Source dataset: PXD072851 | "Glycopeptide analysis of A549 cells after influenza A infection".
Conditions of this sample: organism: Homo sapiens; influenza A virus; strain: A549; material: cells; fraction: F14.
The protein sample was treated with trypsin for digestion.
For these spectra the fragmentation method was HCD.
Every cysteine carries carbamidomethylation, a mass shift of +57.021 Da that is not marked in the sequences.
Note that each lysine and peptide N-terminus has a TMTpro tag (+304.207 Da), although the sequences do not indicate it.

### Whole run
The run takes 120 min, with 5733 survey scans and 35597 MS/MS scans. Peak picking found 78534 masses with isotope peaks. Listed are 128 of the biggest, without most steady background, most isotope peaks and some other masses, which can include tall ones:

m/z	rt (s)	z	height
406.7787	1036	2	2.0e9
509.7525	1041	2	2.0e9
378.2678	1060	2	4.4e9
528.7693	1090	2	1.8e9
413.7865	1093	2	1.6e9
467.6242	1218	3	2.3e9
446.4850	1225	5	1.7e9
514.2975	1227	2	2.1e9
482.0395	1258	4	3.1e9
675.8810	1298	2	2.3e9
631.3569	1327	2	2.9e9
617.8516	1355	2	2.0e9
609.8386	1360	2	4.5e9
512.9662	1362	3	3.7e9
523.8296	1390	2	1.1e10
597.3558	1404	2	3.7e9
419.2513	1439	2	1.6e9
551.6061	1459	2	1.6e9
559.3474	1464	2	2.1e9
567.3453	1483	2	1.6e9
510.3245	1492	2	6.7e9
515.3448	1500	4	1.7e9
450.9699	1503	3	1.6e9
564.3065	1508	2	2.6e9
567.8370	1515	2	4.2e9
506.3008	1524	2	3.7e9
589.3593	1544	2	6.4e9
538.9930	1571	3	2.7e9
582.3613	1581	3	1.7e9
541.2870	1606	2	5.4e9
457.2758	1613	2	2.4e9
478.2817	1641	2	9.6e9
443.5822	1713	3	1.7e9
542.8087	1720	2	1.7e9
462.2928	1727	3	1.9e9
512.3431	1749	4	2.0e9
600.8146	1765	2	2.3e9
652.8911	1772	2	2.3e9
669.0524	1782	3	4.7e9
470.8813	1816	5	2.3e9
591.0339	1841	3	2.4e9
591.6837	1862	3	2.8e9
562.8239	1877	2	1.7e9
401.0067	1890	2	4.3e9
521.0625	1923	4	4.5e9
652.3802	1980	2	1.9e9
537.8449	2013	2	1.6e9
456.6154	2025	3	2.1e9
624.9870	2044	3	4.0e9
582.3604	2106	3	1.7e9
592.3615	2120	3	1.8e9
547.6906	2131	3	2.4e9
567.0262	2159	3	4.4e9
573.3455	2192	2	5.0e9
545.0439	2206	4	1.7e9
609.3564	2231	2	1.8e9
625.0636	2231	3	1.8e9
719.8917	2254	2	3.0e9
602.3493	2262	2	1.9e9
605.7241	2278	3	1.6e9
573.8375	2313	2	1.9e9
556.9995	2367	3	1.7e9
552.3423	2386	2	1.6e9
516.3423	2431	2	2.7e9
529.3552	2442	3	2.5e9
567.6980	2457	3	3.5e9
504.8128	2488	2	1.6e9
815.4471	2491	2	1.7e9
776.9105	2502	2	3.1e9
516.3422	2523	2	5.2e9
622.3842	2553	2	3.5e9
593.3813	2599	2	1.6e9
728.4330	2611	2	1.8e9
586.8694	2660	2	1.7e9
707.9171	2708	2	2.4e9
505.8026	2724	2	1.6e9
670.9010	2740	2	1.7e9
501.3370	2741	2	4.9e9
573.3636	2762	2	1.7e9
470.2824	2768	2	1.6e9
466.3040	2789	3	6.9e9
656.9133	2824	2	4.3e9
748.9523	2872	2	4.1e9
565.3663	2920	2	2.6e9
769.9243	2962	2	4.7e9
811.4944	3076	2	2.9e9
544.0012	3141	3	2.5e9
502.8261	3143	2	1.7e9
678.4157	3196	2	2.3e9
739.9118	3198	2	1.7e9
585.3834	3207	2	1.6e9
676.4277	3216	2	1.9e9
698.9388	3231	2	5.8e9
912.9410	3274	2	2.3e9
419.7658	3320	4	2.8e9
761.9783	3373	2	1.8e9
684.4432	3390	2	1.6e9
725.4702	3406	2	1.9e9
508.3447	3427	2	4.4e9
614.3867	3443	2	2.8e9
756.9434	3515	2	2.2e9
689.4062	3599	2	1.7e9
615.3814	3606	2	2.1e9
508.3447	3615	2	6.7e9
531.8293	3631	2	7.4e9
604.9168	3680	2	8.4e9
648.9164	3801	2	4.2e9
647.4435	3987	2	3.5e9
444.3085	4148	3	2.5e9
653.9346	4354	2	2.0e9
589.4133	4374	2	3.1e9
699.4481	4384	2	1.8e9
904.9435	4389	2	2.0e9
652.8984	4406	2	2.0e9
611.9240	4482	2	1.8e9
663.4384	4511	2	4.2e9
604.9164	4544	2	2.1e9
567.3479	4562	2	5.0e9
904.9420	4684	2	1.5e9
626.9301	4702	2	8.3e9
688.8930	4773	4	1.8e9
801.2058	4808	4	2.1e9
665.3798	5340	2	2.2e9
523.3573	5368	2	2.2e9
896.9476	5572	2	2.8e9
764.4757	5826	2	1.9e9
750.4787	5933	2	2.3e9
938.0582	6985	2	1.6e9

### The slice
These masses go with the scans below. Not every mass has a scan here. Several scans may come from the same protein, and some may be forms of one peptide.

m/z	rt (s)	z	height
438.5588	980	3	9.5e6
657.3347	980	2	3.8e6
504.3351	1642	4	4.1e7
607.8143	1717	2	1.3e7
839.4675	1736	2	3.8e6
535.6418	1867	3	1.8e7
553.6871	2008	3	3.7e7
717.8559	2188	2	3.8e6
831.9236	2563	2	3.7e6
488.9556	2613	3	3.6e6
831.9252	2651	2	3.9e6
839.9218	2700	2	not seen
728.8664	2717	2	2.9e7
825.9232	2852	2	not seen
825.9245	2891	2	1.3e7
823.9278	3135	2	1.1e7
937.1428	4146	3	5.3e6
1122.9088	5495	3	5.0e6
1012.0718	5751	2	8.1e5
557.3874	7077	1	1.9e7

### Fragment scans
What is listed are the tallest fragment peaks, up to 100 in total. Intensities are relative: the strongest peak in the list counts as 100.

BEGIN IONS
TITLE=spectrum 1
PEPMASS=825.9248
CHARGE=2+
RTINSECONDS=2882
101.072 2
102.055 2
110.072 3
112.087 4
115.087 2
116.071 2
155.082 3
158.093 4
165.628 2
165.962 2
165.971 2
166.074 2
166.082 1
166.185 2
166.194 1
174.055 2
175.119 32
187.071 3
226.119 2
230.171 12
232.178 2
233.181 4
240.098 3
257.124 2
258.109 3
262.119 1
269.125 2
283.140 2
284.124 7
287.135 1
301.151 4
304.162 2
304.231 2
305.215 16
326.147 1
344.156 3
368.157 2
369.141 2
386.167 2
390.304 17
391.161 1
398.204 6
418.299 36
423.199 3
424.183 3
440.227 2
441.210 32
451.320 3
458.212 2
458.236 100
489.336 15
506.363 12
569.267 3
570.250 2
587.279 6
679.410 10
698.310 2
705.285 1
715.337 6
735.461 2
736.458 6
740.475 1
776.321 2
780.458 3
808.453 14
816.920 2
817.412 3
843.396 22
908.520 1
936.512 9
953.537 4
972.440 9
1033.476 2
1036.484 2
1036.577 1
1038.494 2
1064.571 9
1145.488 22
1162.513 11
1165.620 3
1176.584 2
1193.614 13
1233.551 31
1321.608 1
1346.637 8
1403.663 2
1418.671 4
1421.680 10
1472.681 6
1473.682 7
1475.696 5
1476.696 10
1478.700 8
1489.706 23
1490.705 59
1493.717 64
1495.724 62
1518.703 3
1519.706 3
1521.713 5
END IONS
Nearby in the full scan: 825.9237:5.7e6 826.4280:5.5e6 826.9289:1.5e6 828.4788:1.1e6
Candidate: LAW[Trp->Kynurenin]EQQEPGER (fairly high, 90%)
Peak identities: {"y1": 175.12, "y2": 304.16, "y4": 458.24, "y5": 587.28, "y6": 715.34, "y7": 843.40, "y8": 972.44, "y9": 1162.51, "y10": 1233.55, "b1": 418.30, "b2": 489.34, "b3": 679.41, "b4": 808.45, "b5": 936.51, "b6": 1064.57, "b7": 1193.61, "y1-NH3": 158.09, "y2-NH3": 287.14, "y3-NH3": 344.16, "y4-H2O": 440.23, "y4-NH3": 441.21, "y5-H2O": 569.27, "y5-NH3": 570.25, "y6-NH3": 698.31, "y9-NH3": 1145.49, "b7-NH3": 1176.58, "a1": 390.30, "a4": 780.46, "a5": 908.52, "a6": 1036.58, "a7": 1165.62, "p-H2O++": 816.92, "p-NH3++": 817.41, "internal PG": 155.08, "internal GE": 187.07, "internal EQ-H2O": 240.10, "internal QQ": 257.12, "internal EQ": 258.11, "internal AW[Trp->Kynurenin]": 262.12, "internal EPG": 284.12, "internal EQQ-H2O": 368.16, "internal EQQ": 386.17, "internal AW[Trp->Kynurenin]E": 391.16, "immonium Q": 101.07, "immonium E": 102.06, "immonium R-NH3": 112.09, "cleaved tag": 305.22}

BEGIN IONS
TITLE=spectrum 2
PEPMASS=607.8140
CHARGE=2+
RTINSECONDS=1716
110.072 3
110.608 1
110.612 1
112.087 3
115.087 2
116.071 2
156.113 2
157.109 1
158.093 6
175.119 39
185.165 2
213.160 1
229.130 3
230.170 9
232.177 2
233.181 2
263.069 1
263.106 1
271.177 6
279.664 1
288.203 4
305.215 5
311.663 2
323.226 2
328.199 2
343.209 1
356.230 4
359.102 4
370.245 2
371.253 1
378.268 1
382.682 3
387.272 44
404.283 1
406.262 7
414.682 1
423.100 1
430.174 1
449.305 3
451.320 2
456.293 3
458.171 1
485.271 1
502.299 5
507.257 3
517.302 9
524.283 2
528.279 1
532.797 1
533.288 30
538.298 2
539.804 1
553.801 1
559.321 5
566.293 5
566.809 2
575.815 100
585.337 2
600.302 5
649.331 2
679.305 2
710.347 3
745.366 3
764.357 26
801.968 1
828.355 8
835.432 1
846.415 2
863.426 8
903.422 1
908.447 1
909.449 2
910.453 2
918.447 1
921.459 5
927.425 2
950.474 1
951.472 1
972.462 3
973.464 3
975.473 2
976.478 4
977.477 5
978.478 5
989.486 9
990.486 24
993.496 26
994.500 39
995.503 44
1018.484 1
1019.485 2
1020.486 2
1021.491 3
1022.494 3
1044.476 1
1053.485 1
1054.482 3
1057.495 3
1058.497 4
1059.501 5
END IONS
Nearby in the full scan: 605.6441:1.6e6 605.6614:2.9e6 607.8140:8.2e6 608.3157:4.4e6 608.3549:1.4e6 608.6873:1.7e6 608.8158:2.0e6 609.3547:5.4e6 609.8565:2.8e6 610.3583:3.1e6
Candidate: TCM[Oxidation]DVLR (high, 99%)
Peak identities: {"y1": 175.12, "y2": 288.20, "y3": 387.27, "y4": 502.30, "y5": 649.33, "b1": 406.26, "b2": 566.29, "b4": 828.36, "b5": 927.43, "y1-H2O": 157.11, "y1-NH3": 158.09, "y2-NH3": 271.18, "y3-NH3": 370.25, "y4-NH3": 485.27, "y5-CH4SO": 585.34, "y6-CH4SO": 745.37, "b4-CH4SO": 764.36, "b5-CH4SO": 863.43, "b6-H2O": 1022.49, "a1": 378.27, "a2": 538.30, "p-CH4SO++": 575.82, "internal CM[Oxidation]D": 423.10, "immonium R-NH3": 112.09, "cleaved tag": 305.22}

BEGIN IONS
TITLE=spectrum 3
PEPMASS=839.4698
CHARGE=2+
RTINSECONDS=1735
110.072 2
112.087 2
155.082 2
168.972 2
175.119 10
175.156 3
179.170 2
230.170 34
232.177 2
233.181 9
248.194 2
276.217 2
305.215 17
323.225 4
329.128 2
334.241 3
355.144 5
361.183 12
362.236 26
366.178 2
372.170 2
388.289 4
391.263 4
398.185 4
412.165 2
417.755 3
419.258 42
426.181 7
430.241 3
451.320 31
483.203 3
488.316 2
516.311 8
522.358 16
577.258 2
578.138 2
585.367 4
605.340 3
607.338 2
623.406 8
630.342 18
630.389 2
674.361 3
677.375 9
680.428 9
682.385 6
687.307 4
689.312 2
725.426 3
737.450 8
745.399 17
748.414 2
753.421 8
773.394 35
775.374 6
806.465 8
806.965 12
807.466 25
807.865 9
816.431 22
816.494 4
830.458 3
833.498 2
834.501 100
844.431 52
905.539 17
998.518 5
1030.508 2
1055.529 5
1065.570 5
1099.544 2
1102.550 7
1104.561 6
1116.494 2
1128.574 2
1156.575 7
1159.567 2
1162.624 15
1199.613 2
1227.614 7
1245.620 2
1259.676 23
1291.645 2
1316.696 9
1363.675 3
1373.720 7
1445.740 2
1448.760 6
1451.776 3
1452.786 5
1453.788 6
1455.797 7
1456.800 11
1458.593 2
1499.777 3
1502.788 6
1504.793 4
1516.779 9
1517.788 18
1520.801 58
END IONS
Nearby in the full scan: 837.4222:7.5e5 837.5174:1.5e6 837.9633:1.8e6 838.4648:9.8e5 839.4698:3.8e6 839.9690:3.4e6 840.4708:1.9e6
Candidate: GGPPCAPGGTAK (high, 99%)
Peak identities: {"y1": 451.32, "y2": 522.36, "y3": 623.41, "y4": 680.43, "y5": 737.45, "y6": 834.50, "y6++": 417.76, "y7": 905.54, "y8": 1065.57, "y9": 1162.62, "y10": 1259.68, "y10++": 630.34, "y11": 1316.70, "b1": 362.24, "b2": 419.26, "b3": 516.31, "b5": 773.39, "b6": 844.43, "b9": 1055.53, "b10": 1156.58, "b11": 1227.61, "y6-H2O": 816.49, "a1": 334.24, "a2": 391.26, "a3": 488.32, "a5": 745.40, "a6": 816.43, "a10": 1128.57, "a11": 1199.61, "p-H2O++": 830.46, "internal GP": 155.08, "internal PCA": 329.13, "internal PPC": 355.14, "internal GPPC": 412.17, "internal PPCA": 426.18, "internal PCAPG": 483.20, "cleaved tag": 305.22}

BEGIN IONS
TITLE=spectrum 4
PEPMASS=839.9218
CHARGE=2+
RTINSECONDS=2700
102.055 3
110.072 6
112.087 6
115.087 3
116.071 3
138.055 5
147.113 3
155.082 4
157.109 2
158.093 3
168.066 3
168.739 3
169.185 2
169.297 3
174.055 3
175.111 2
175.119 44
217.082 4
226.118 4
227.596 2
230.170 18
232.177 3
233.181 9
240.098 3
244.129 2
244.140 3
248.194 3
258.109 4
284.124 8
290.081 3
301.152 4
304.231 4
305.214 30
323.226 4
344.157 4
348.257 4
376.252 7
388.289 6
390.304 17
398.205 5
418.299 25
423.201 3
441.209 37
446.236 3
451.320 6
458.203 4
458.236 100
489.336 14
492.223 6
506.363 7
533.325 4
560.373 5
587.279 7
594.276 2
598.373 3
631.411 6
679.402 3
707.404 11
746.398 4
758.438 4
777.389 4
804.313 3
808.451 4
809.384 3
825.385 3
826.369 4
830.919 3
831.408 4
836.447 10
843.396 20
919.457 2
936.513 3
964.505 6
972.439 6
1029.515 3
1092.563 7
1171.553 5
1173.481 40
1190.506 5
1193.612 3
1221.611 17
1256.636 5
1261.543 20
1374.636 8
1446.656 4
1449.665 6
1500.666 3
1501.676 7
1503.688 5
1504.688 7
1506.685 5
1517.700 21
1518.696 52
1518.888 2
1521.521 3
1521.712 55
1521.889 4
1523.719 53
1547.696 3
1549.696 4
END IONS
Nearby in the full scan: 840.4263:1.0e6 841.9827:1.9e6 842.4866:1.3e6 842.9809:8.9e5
Relative to scan 1, the neutral mass is about 27.99 Da heavier. The peaks in common include that scan's b1, b2, y1, y4, y5, y7 and y8. Moved by the same mass: scan 1's b3 to 707.40, b4 to 836.45, b5 to 964.51, b6 to 1092.56, b7 to 1221.61.
Candidate: LAW[Dioxidation]EQQEPGER (fairly high, 90%)
Peak identities: {"y1": 175.12, "y4": 458.24, "y5": 587.28, "y7": 843.40, "y8": 972.44, "y9": 1190.51, "y10": 1261.54, "b1": 418.30, "b2": 489.34, "b3": 707.40, "b4": 836.45, "b5": 964.51, "b6": 1092.56, "b7": 1221.61, "y1-H2O": 157.11, "y1-NH3": 158.09, "y3-NH3": 344.16, "y4-NH3": 441.21, "y7-H2O": 825.39, "y7-NH3": 826.37, "y9-NH3": 1173.48, "a1": 390.30, "a4": 808.45, "a5": 936.51, "a7": 1193.61, "p-H2O++": 830.92, "p-NH3++": 831.41, "internal PG": 155.08, "internal EQ-H2O": 240.10, "internal EQ": 258.11, "internal EPG": 284.12, "immonium E": 102.06, "immonium R-NH3": 112.09, "cleaved tag": 305.21}

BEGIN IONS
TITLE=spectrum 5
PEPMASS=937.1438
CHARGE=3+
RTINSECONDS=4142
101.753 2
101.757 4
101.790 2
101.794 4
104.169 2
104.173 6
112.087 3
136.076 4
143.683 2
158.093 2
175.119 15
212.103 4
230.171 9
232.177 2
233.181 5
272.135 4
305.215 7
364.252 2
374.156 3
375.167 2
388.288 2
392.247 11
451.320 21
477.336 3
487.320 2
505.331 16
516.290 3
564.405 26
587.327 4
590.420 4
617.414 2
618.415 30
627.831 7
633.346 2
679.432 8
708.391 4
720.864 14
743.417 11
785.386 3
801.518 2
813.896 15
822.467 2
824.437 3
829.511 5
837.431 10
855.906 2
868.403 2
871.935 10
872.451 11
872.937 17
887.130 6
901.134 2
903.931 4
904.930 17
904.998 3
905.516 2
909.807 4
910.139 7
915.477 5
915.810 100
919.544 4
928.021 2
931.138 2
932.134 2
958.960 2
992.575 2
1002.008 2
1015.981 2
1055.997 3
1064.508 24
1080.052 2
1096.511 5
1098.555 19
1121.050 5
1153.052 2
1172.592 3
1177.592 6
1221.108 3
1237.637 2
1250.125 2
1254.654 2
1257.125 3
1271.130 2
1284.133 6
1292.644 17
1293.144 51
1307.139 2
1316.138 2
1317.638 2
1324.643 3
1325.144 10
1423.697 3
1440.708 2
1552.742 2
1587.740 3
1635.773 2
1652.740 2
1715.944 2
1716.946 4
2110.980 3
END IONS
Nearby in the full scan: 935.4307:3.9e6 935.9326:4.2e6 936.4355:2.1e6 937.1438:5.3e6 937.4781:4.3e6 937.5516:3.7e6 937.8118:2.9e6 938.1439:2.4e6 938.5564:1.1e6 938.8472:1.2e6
Candidate: SLLPNYTM[Oxidation]EGERPEEGVAGGLNR (high, 99%)
Peak identities: {"y1": 175.12, "y5": 516.29, "y6": 587.33, "y8": 743.42, "y9": 872.45, "y11": 1098.56, "y12": 1254.65, "y12++": 627.83, "y14++": 720.86, "y15++": 785.39, "y20++": 1096.51, "y21++": 1153.05, "b1": 392.25, "b2": 505.33, "b3": 618.42, "b5": 829.51, "b6": 992.58, "y1-NH3": 158.09, "y2-NH3": 272.14, "y12-NH3": 1237.64, "y14-NH3": 1423.70, "y15-NH3": 1552.74, "y20-CH4SO++": 1064.51, "y21-CH4SO++": 1121.05, "b2-H2O": 487.32, "a1": 364.25, "a2": 477.34, "a3": 590.42, "a5": 801.52, "p-CH4SO+++": 915.81, "p-H2O+++": 931.14, "internal PNY": 375.17, "immonium R-NH3": 112.09, "immonium Y": 136.08, "cleaved tag": 305.22}

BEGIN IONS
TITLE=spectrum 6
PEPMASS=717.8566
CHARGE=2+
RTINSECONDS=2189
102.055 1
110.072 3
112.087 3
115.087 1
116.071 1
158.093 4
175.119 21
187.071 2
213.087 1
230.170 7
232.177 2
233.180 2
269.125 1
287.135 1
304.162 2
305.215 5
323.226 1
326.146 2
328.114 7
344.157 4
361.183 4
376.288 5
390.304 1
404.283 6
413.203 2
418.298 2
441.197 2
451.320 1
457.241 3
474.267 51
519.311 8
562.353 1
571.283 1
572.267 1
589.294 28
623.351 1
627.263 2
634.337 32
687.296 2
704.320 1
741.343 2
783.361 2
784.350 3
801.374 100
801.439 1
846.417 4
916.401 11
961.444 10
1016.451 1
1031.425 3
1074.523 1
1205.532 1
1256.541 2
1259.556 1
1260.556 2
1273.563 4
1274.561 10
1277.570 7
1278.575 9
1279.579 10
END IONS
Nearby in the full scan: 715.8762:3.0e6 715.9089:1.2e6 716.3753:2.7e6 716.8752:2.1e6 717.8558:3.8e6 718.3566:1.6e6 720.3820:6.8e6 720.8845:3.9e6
Candidate: VDDPDDLGER (high, 99%)
Peak identities: {"y1": 175.12, "y2": 304.16, "y3": 361.18, "y4": 474.27, "y5": 589.29, "y6": 704.32, "y7": 801.37, "y8": 916.40, "y9": 1031.43, "b1": 404.28, "b2": 519.31, "b3": 634.34, "b5": 846.42, "b6": 961.44, "b7": 1074.52, "y1-NH3": 158.09, "y2-NH3": 287.14, "y3-NH3": 344.16, "y4-NH3": 457.24, "y5-H2O": 571.28, "y5-NH3": 572.27, "y6-NH3": 687.30, "y7-H2O": 783.36, "y7-NH3": 784.35, "a1": 376.29, "internal GE": 187.07, "internal DP": 213.09, "internal DDP": 328.11, "internal PDDL": 441.20, "internal PDDLGE": 627.26, "immonium E": 102.06, "immonium R-NH3": 112.09, "cleaved tag": 305.22}

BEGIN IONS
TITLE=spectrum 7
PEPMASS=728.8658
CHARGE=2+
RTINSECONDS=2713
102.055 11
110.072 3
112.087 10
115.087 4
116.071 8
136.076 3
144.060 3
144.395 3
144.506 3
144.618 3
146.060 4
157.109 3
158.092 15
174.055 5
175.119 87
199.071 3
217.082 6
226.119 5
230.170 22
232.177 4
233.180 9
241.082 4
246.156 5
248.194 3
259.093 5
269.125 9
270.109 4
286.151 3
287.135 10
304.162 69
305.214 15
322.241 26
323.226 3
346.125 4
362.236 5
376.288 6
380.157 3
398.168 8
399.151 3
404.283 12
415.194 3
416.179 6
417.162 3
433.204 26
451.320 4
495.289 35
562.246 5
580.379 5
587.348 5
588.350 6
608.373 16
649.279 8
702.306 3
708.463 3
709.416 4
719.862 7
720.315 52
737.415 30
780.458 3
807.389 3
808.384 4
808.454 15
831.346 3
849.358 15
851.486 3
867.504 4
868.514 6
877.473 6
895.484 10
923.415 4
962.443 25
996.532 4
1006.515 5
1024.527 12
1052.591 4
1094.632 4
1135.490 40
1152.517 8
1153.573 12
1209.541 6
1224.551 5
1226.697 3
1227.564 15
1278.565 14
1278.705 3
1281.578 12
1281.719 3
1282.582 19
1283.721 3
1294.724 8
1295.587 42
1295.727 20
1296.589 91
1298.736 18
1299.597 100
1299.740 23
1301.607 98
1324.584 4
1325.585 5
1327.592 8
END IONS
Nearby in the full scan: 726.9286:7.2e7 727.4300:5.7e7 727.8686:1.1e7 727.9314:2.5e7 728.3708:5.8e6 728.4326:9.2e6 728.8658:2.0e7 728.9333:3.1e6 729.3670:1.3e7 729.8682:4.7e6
Candidate: W[Trp->Kynurenin]LEASEEER (fairly high, 90%)
Peak identities: {"y1": 175.12, "y2": 304.16, "y3": 433.20, "y4": 562.25, "y5": 649.28, "y6": 720.32, "y7": 849.36, "y8": 962.44, "b1": 495.29, "b2": 608.37, "b3": 737.42, "b4": 808.45, "b5": 895.48, "b6": 1024.53, "b7": 1153.57, "y1-H2O": 157.11, "y1-NH3": 158.09, "y2-H2O": 286.15, "y2-NH3": 287.14, "y3-H2O": 415.19, "y3-NH3": 416.18, "y6-H2O": 702.31, "y7-H2O": 831.35, "b5-H2O": 877.47, "b6-H2O": 1006.52, "a2": 580.38, "a3": 709.42, "a4": 780.46, "a6": 996.53, "p-H2O++": 719.86, "internal SEE": 346.13, "internal EASE": 417.16, "immonium E": 102.06, "immonium R-NH3": 112.09, "cleaved tag": 305.21}

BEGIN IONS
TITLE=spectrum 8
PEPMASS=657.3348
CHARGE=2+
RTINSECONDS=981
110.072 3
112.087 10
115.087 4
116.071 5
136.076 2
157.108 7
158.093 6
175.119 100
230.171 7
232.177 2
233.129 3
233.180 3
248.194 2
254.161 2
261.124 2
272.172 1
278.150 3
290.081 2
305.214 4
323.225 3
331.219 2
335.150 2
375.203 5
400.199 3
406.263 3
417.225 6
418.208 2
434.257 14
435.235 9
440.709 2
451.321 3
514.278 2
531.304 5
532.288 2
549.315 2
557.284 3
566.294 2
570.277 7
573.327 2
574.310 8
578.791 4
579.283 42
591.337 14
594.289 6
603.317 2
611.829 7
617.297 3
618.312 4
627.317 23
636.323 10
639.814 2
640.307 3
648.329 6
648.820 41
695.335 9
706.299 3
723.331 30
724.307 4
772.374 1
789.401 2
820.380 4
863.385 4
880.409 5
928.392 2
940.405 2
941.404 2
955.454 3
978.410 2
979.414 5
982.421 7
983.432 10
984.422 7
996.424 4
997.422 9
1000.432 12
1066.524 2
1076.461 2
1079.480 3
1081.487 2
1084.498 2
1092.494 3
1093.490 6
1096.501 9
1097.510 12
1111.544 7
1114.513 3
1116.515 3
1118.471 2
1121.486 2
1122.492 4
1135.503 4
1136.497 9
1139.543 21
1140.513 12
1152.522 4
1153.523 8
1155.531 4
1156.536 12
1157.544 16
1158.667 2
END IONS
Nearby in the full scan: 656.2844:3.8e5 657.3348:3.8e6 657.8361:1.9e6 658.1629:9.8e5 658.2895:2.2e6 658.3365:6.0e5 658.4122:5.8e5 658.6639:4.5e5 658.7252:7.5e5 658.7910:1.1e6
Candidate: ECEPYRR (high, 98%)
Peak identities: {"y1": 175.12, "y2": 331.22, "y4": 591.34, "y6": 880.41, "y6++": 440.71, "b1": 434.26, "b2": 594.29, "b3": 723.33, "b4": 820.38, "b6": 1139.54, "b6++": 570.28, "y1-H2O": 157.11, "y1-NH3": 158.09, "y4-H2O": 573.33, "y4-NH3": 574.31, "y6-NH3": 863.39, "a1": 406.26, "a2": 566.29, "a3": 695.34, "p-H2O++": 648.33, "p-NH3++": 648.82, "internal PY-CO": 233.13, "internal PY": 261.12, "internal CE": 290.08, "internal PYR": 417.23, "immonium R-NH3": 112.09, "immonium Y": 136.08, "cleaved tag": 305.21}

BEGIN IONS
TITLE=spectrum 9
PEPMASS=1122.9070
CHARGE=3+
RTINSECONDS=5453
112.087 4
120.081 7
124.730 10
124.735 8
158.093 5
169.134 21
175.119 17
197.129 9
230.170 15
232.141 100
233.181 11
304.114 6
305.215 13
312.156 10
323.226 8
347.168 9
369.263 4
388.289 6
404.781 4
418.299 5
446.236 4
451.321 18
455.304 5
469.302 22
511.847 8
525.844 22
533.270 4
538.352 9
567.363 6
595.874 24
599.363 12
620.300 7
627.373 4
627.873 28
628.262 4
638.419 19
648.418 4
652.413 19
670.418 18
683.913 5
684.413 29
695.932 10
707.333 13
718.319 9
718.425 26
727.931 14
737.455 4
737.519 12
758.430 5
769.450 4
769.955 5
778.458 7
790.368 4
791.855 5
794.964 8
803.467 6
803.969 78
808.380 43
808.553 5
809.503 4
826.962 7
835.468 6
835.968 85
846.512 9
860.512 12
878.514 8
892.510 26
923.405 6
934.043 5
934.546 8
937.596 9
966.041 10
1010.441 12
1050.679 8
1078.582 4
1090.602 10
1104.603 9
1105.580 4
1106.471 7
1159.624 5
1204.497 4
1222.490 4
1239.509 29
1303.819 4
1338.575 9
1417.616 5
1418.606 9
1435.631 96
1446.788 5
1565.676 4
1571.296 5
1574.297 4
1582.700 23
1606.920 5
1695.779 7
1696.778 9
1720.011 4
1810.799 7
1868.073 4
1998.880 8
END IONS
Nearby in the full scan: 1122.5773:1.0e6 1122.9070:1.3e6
Candidate: unidentified

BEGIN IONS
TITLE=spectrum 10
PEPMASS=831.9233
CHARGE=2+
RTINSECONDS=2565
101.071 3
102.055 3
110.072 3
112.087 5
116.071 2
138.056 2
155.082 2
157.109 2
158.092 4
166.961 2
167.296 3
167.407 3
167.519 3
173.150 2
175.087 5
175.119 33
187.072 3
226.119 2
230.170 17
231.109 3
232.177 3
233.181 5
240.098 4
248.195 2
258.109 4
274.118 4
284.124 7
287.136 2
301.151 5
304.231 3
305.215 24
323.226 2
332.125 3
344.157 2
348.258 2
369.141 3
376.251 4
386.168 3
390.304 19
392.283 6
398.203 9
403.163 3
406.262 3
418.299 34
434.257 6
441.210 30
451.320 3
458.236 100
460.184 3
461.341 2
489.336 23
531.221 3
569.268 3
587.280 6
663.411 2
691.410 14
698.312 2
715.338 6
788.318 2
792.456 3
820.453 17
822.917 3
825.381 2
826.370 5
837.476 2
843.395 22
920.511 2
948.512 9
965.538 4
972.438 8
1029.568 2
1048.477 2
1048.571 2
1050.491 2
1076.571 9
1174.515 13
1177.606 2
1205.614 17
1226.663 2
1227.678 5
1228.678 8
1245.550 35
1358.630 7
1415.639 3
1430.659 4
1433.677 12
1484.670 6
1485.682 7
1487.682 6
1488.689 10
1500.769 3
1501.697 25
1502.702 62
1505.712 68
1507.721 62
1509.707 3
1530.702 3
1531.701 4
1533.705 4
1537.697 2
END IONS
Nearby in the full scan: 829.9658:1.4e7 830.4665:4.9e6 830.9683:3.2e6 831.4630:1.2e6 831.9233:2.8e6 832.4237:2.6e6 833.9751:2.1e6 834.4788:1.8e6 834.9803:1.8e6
Against scan 1, this peptide measures about 12.00 Da heavier. Shared peaks include scan 1's b1, b2, y1, y4, y5, y6, y7 and y8. Shifted by that mass: scan 1's b3 to 691.41, b4 to 820.45, b5 to 948.51, b6 to 1076.57, b7 to 1205.61.
Candidate: LAW[Oxidation]EQQEPGER (fairly high, 90%)
Peak identities: {"y1": 175.12, "y4": 458.24, "y5": 587.28, "y6": 715.34, "y7": 843.40, "y8": 972.44, "y9": 1174.52, "y10": 1245.55, "b1": 418.30, "b2": 489.34, "b3": 691.41, "b4": 820.45, "b5": 948.51, "b6": 1076.57, "b7": 1205.61, "y1-H2O": 157.11, "y1-NH3": 158.09, "y2-NH3": 287.14, "y3-NH3": 344.16, "y4-NH3": 441.21, "y5-H2O": 569.27, "y6-NH3": 698.31, "y7-H2O": 825.38, "y7-NH3": 826.37, "a1": 390.30, "a2": 461.34, "a3": 663.41, "a4": 792.46, "a5": 920.51, "a6": 1048.57, "p-H2O++": 822.92, "internal PG": 155.08, "internal GE": 187.07, "internal EQ-H2O": 240.10, "internal EQ": 258.11, "internal AW[Oxidation]": 274.12, "internal EPG": 284.12, "internal W[Oxidation]E": 332.13, "internal EQQ": 386.17, "internal AW[Oxidation]E": 403.16, "internal W[Oxidation]EQ": 460.18, "internal AW[Oxidation]EQ": 531.22, "immonium Q": 101.07, "immonium E": 102.06, "immonium R-NH3": 112.09, "cleaved tag": 305.22}

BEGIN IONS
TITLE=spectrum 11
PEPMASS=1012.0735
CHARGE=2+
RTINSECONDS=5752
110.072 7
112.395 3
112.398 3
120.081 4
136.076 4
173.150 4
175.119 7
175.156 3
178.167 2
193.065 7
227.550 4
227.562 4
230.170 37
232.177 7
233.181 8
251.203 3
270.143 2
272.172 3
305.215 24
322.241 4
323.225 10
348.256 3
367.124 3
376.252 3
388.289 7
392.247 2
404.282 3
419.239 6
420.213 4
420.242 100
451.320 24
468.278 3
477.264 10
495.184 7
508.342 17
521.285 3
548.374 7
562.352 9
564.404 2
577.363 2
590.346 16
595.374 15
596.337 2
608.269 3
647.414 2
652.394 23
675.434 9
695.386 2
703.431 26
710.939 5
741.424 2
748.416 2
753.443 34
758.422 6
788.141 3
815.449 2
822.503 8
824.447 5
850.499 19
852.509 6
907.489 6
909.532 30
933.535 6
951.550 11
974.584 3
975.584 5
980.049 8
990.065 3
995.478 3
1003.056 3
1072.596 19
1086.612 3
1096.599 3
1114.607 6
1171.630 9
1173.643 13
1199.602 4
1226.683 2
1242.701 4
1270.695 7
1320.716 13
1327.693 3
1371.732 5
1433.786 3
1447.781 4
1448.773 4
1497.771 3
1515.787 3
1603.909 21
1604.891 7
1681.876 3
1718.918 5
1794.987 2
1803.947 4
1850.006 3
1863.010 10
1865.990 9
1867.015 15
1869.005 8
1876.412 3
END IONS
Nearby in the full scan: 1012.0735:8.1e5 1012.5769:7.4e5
Candidate: N[Deamidated]GLLFTYGVTGSGK (high, 99%)
Peak identities: {"y1": 451.32, "y2": 508.34, "y3": 595.37, "y4": 652.39, "y5": 753.44, "y6": 852.51, "y7": 909.53, "y8": 1072.60, "y9": 1173.64, "y10": 1320.72, "y11": 1433.79, "y13": 1603.91, "b1": 420.24, "b2": 477.26, "b3": 590.35, "b4": 703.43, "b5": 850.50, "b6": 951.55, "b7": 1114.61, "b8": 1171.63, "b9": 1270.70, "b12": 1515.79, "y3-H2O": 577.36, "b6-H2O": 933.54, "b7-H2O": 1096.60, "a1": 392.25, "a3": 562.35, "a4": 675.43, "a5": 822.50, "a7": 1086.61, "a9": 1242.70, "p-H2O++": 1003.06, "immonium F": 120.08, "immonium Y": 136.08, "cleaved tag": 305.22}

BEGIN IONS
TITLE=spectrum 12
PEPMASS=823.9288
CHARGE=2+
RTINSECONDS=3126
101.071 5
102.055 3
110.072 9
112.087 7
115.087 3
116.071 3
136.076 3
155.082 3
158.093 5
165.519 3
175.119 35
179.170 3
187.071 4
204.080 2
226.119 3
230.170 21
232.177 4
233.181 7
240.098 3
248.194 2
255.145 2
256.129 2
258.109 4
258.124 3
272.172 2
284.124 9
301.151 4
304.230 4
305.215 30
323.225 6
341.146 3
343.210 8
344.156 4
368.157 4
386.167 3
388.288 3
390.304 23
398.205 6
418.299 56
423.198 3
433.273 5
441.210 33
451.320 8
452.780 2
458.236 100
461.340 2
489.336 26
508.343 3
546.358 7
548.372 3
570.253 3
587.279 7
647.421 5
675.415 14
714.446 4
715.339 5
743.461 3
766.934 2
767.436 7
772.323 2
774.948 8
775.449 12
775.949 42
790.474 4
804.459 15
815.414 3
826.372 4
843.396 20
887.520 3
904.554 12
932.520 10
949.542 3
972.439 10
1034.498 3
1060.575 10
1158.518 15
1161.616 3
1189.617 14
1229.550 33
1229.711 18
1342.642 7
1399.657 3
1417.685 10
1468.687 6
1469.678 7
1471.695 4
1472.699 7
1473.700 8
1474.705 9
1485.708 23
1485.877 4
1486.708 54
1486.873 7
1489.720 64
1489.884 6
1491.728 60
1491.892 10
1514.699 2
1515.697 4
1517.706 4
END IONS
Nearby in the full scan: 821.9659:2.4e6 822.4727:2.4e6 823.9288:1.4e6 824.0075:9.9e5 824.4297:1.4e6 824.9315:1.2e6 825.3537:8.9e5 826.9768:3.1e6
Compared with scan 1, the neutral mass is about 3.99 Da lighter. Shared peaks include that scan's b1, b2, y1, y4, y5, y6, y7 and y8. Shifted by that mass: that scan's b3 to 675.42, b4 to 804.46, b5 to 932.52, b6 to 1060.58, b7 to 1189.62.
Candidate: LAWEQQEPGER (high, 99%)
Peak identities: {"y1": 175.12, "y4": 458.24, "y5": 587.28, "y6": 715.34, "y7": 843.40, "y8": 972.44, "y9": 1158.52, "y10": 1229.55, "b1": 418.30, "b2": 489.34, "b3": 675.42, "b4": 804.46, "b5": 932.52, "b6": 1060.58, "b7": 1189.62, "y1-NH3": 158.09, "y3-NH3": 344.16, "y4-NH3": 441.21, "y5-NH3": 570.25, "y7-NH3": 826.37, "a1": 390.30, "a2": 461.34, "a3": 647.42, "a7": 1161.62, "p-NH3++": 815.41, "internal PG": 155.08, "internal GE": 187.07, "internal EQ-H2O": 240.10, "internal EQ": 258.11, "internal AW": 258.12, "internal EPG": 284.12, "internal EQQ-H2O": 368.16, "internal EQQ": 386.17, "immonium Q": 101.07, "immonium E": 102.06, "immonium R-NH3": 112.09, "cleaved tag": 305.22}

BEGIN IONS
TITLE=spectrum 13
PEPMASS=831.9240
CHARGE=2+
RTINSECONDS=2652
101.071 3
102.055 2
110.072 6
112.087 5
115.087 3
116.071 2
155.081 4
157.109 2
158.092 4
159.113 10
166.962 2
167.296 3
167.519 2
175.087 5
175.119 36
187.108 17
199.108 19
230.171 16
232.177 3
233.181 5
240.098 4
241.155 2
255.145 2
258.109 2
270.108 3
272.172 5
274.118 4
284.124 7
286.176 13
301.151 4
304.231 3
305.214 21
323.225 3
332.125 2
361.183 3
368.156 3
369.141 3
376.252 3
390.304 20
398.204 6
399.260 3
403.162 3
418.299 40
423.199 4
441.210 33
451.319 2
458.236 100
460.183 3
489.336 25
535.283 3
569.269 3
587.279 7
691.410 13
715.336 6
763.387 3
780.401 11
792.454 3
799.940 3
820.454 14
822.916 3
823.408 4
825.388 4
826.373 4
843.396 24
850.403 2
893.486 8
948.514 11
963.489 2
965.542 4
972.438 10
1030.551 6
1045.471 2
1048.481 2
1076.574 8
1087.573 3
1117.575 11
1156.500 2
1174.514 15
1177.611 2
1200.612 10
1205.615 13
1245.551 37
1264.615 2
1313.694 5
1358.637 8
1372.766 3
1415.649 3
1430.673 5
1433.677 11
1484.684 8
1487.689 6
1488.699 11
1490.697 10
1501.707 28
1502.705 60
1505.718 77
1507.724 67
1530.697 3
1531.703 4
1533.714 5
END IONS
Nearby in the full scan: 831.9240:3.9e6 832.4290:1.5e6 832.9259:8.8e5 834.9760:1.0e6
The same precursor as scan 10. The peaks in common include scan 10's y1, y4, y5, y6, y7, y8, y9 and y10.
Candidate: LAW[Oxidation]EQQEPGER (fairly high, 90%)
Peak identities: {"y1": 175.12, "y3": 361.18, "y4": 458.24, "y5": 587.28, "y6": 715.34, "y7": 843.40, "y8": 972.44, "y9": 1174.51, "y10": 1245.55, "b1": 418.30, "b2": 489.34, "b3": 691.41, "b4": 820.45, "b5": 948.51, "b6": 1076.57, "b7": 1205.62, "y1-H2O": 157.11, "y1-NH3": 158.09, "y4-NH3": 441.21, "y5-H2O": 569.27, "y7-H2O": 825.39, "y7-NH3": 826.37, "y9-H2O": 1156.50, "a1": 390.30, "a4": 792.45, "a7": 1177.61, "p-H2O++": 822.92, "p-NH3++": 823.41, "internal PG": 155.08, "internal EQ-H2O": 240.10, "internal EQ": 258.11, "internal AW[Oxidation]": 274.12, "internal EPG": 284.12, "internal W[Oxidation]E": 332.13, "internal AW[Oxidation]E": 403.16, "internal W[Oxidation]EQ": 460.18, "immonium Q": 101.07, "immonium E": 102.06, "immonium R-NH3": 112.09, "cleaved tag": 305.21}

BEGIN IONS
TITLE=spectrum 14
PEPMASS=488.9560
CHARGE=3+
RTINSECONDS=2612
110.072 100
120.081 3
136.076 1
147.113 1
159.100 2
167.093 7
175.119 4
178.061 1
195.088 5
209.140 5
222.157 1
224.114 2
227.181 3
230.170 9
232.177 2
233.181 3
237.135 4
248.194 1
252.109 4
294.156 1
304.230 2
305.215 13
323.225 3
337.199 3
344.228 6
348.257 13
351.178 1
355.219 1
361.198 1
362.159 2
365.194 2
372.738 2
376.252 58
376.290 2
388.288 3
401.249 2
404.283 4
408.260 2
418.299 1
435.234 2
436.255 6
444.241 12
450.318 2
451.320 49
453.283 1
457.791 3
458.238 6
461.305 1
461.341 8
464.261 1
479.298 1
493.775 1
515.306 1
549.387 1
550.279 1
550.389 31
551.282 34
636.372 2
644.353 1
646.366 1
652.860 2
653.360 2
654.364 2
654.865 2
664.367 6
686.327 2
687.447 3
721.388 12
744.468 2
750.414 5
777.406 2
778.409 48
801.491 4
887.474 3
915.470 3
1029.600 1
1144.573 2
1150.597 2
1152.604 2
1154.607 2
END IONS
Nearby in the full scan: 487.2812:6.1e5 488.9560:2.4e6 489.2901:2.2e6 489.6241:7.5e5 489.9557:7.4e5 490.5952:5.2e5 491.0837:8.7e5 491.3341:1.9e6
Candidate: MDLGGHVK (high, 99%)
Peak identities: {"y1": 451.32, "y2": 550.39, "y3": 687.45, "y3++": 344.23, "y4": 744.47, "y4++": 372.74, "y5": 801.49, "y5++": 401.25, "y6++": 457.79, "y7": 1029.60, "y7++": 515.31, "b1": 436.26, "b2": 551.28, "b3": 664.37, "b4": 721.39, "b5": 778.41, "b6": 915.47, "b6++": 458.24, "a1": 408.26, "a3": 636.37, "a5": 750.41, "a6": 887.47, "internal GH-CO": 167.09, "internal GH": 195.09, "internal HV-CO": 209.14, "internal HV": 237.14, "internal GGH": 252.11, "internal GHV": 294.16, "internal GGHV": 351.18, "internal LGGH": 365.19, "immonium H": 110.07, "cleaved tag": 305.22}

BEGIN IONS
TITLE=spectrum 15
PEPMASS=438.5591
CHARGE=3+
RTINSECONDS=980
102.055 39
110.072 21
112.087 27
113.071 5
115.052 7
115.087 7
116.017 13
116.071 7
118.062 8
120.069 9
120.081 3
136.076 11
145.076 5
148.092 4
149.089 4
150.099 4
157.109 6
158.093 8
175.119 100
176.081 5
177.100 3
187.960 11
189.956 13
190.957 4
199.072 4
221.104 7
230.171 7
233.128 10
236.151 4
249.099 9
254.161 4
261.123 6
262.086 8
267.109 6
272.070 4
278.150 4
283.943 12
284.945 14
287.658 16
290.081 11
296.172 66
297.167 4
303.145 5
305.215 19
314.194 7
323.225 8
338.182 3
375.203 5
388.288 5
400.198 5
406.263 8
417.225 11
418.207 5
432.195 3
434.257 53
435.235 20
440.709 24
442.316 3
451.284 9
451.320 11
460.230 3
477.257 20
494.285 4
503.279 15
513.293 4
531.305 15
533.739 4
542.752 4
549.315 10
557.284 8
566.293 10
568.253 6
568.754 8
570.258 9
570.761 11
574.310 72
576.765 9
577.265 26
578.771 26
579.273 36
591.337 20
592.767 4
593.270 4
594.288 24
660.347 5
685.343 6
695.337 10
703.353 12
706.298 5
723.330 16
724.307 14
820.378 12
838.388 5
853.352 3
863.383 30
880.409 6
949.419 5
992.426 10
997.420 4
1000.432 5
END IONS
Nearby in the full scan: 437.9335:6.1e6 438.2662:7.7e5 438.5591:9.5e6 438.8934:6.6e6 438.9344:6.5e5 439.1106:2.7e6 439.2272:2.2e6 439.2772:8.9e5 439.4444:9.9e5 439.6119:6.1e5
The same neutral mass as scan 8, in a different charge state and at about the same time. Recurring here: scan 8's b1, b2, b3, b4, y1, y4, y6 and y6++.
Candidate: ECEPYRR (high, 98%)
Peak identities: {"y1": 175.12, "y3": 494.29, "y4": 591.34, "y4++": 296.17, "y6": 880.41, "y6++": 440.71, "b1": 434.26, "b2": 594.29, "b3": 723.33, "b4": 820.38, "y1-H2O": 157.11, "y1-NH3": 158.09, "y2-NH3": 314.19, "y3-NH3": 477.26, "y4-NH3": 574.31, "y4-NH3++": 287.66, "y5-NH3": 703.35, "y6-NH3": 863.38, "y6-NH3++": 432.20, "a1": 406.26, "a2": 566.29, "a3": 695.34, "internal PY-CO": 233.13, "internal PY": 261.12, "internal CE-CO": 262.09, "internal CE-H2O": 272.07, "internal CE": 290.08, "internal PYR": 417.23, "immonium E": 102.06, "immonium R-NH3": 112.09, "immonium Y": 136.08, "cleaved tag": 305.22}

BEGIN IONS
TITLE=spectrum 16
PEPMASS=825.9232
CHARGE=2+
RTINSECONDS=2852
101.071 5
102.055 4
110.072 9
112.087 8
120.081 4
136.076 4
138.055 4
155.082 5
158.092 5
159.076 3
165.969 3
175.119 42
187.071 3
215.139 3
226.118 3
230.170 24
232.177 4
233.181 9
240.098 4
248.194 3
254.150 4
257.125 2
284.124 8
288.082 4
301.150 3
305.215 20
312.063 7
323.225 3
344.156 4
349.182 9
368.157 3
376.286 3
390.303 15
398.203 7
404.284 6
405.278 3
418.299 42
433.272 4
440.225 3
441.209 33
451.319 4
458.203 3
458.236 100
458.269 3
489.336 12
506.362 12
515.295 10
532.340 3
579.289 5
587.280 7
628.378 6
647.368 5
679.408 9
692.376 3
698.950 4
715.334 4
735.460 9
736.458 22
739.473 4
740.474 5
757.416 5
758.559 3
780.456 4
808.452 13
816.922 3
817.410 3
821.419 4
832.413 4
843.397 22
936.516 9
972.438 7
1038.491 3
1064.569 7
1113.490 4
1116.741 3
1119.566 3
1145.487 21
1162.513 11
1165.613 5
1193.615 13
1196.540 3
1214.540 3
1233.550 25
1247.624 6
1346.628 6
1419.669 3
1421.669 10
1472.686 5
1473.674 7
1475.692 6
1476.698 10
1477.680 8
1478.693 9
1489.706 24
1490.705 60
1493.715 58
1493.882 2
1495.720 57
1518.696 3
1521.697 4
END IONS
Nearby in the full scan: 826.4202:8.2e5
The same precursor as scan 1. The peaks in common include scan 1's y1, y4, y5, y6, y7, y8, y9 and y10.
Candidate: LAW[Trp->Kynurenin]EQQEPGER (fairly high, 90%)
Peak identities: {"y1": 175.12, "y4": 458.24, "y5": 587.28, "y6": 715.33, "y7": 843.40, "y8": 972.44, "y9": 1162.51, "y10": 1233.55, "b1": 418.30, "b2": 489.34, "b3": 679.41, "b4": 808.45, "b5": 936.52, "b6": 1064.57, "b7": 1193.62, "y1-NH3": 158.09, "y3-NH3": 344.16, "y4-H2O": 440.23, "y4-NH3": 441.21, "y9-NH3": 1145.49, "a1": 390.30, "a4": 780.46, "a7": 1165.61, "p-H2O++": 816.92, "p-NH3++": 817.41, "internal PG": 155.08, "internal GE-CO": 159.08, "internal GE": 187.07, "internal QQ": 257.13, "internal EPG": 284.12, "immonium Q": 101.07, "immonium E": 102.06, "immonium R-NH3": 112.09, "cleaved tag": 305.22}

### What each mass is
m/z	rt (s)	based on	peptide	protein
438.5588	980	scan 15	ECEPYRR	TMEM30A
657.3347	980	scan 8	ECEPYRR	TMEM30A
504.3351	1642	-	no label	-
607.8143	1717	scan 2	TCM[Oxidation]DVLR	KIF23
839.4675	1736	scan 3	GGPPCAPGGTAK	TMEM30A
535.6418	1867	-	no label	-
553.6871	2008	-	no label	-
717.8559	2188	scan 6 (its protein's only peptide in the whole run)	VDDPDDLGER	MFAP3 (rests on one peptide)
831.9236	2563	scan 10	LAW[Oxidation]EQQEPGER	BOP1
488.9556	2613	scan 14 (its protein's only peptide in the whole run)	MDLGGHVK	ERRFI1 (rests on one peptide)
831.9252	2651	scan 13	LAW[Oxidation]EQQEPGER	BOP1
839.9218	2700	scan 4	LAW[Dioxidation]EQQEPGER	BOP1
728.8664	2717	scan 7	W[Trp->Kynurenin]LEASEEER	BOP1
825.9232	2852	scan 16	LAW[Trp->Kynurenin]EQQEPGER	BOP1
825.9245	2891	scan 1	LAW[Trp->Kynurenin]EQQEPGER	BOP1
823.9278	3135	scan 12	LAWEQQEPGER	BOP1
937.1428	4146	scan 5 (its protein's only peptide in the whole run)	SLLPNYTM[Oxidation]EGERPEEGVAGGLNR	TCF25 (rests on one peptide)
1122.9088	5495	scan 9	no label	-
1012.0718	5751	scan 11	N[Deamidated]GLLFTYGVTGSGK	KIF23
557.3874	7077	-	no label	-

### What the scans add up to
- Scans 1, 4, 7, 10, 12, 13 and 16: 2 peptides of Ribosome biogenesis protein BOP1 (BOP1, Q14137). These scans cover residues 328-338 and 515-523 of its 746 residues.
- Scans 2 and 11: 2 peptides of Kinesin-like protein KIF23 (KIF23, Q02241). These scans cover residues 105-118 and 369-375 of its 960 residues.
- Scans 3, 8 and 15: 2 peptides of Cell cycle control protein 50A (TMEM30A, Q9NV96). These scans cover residues 13-24 and 156-162 of its 361 residues.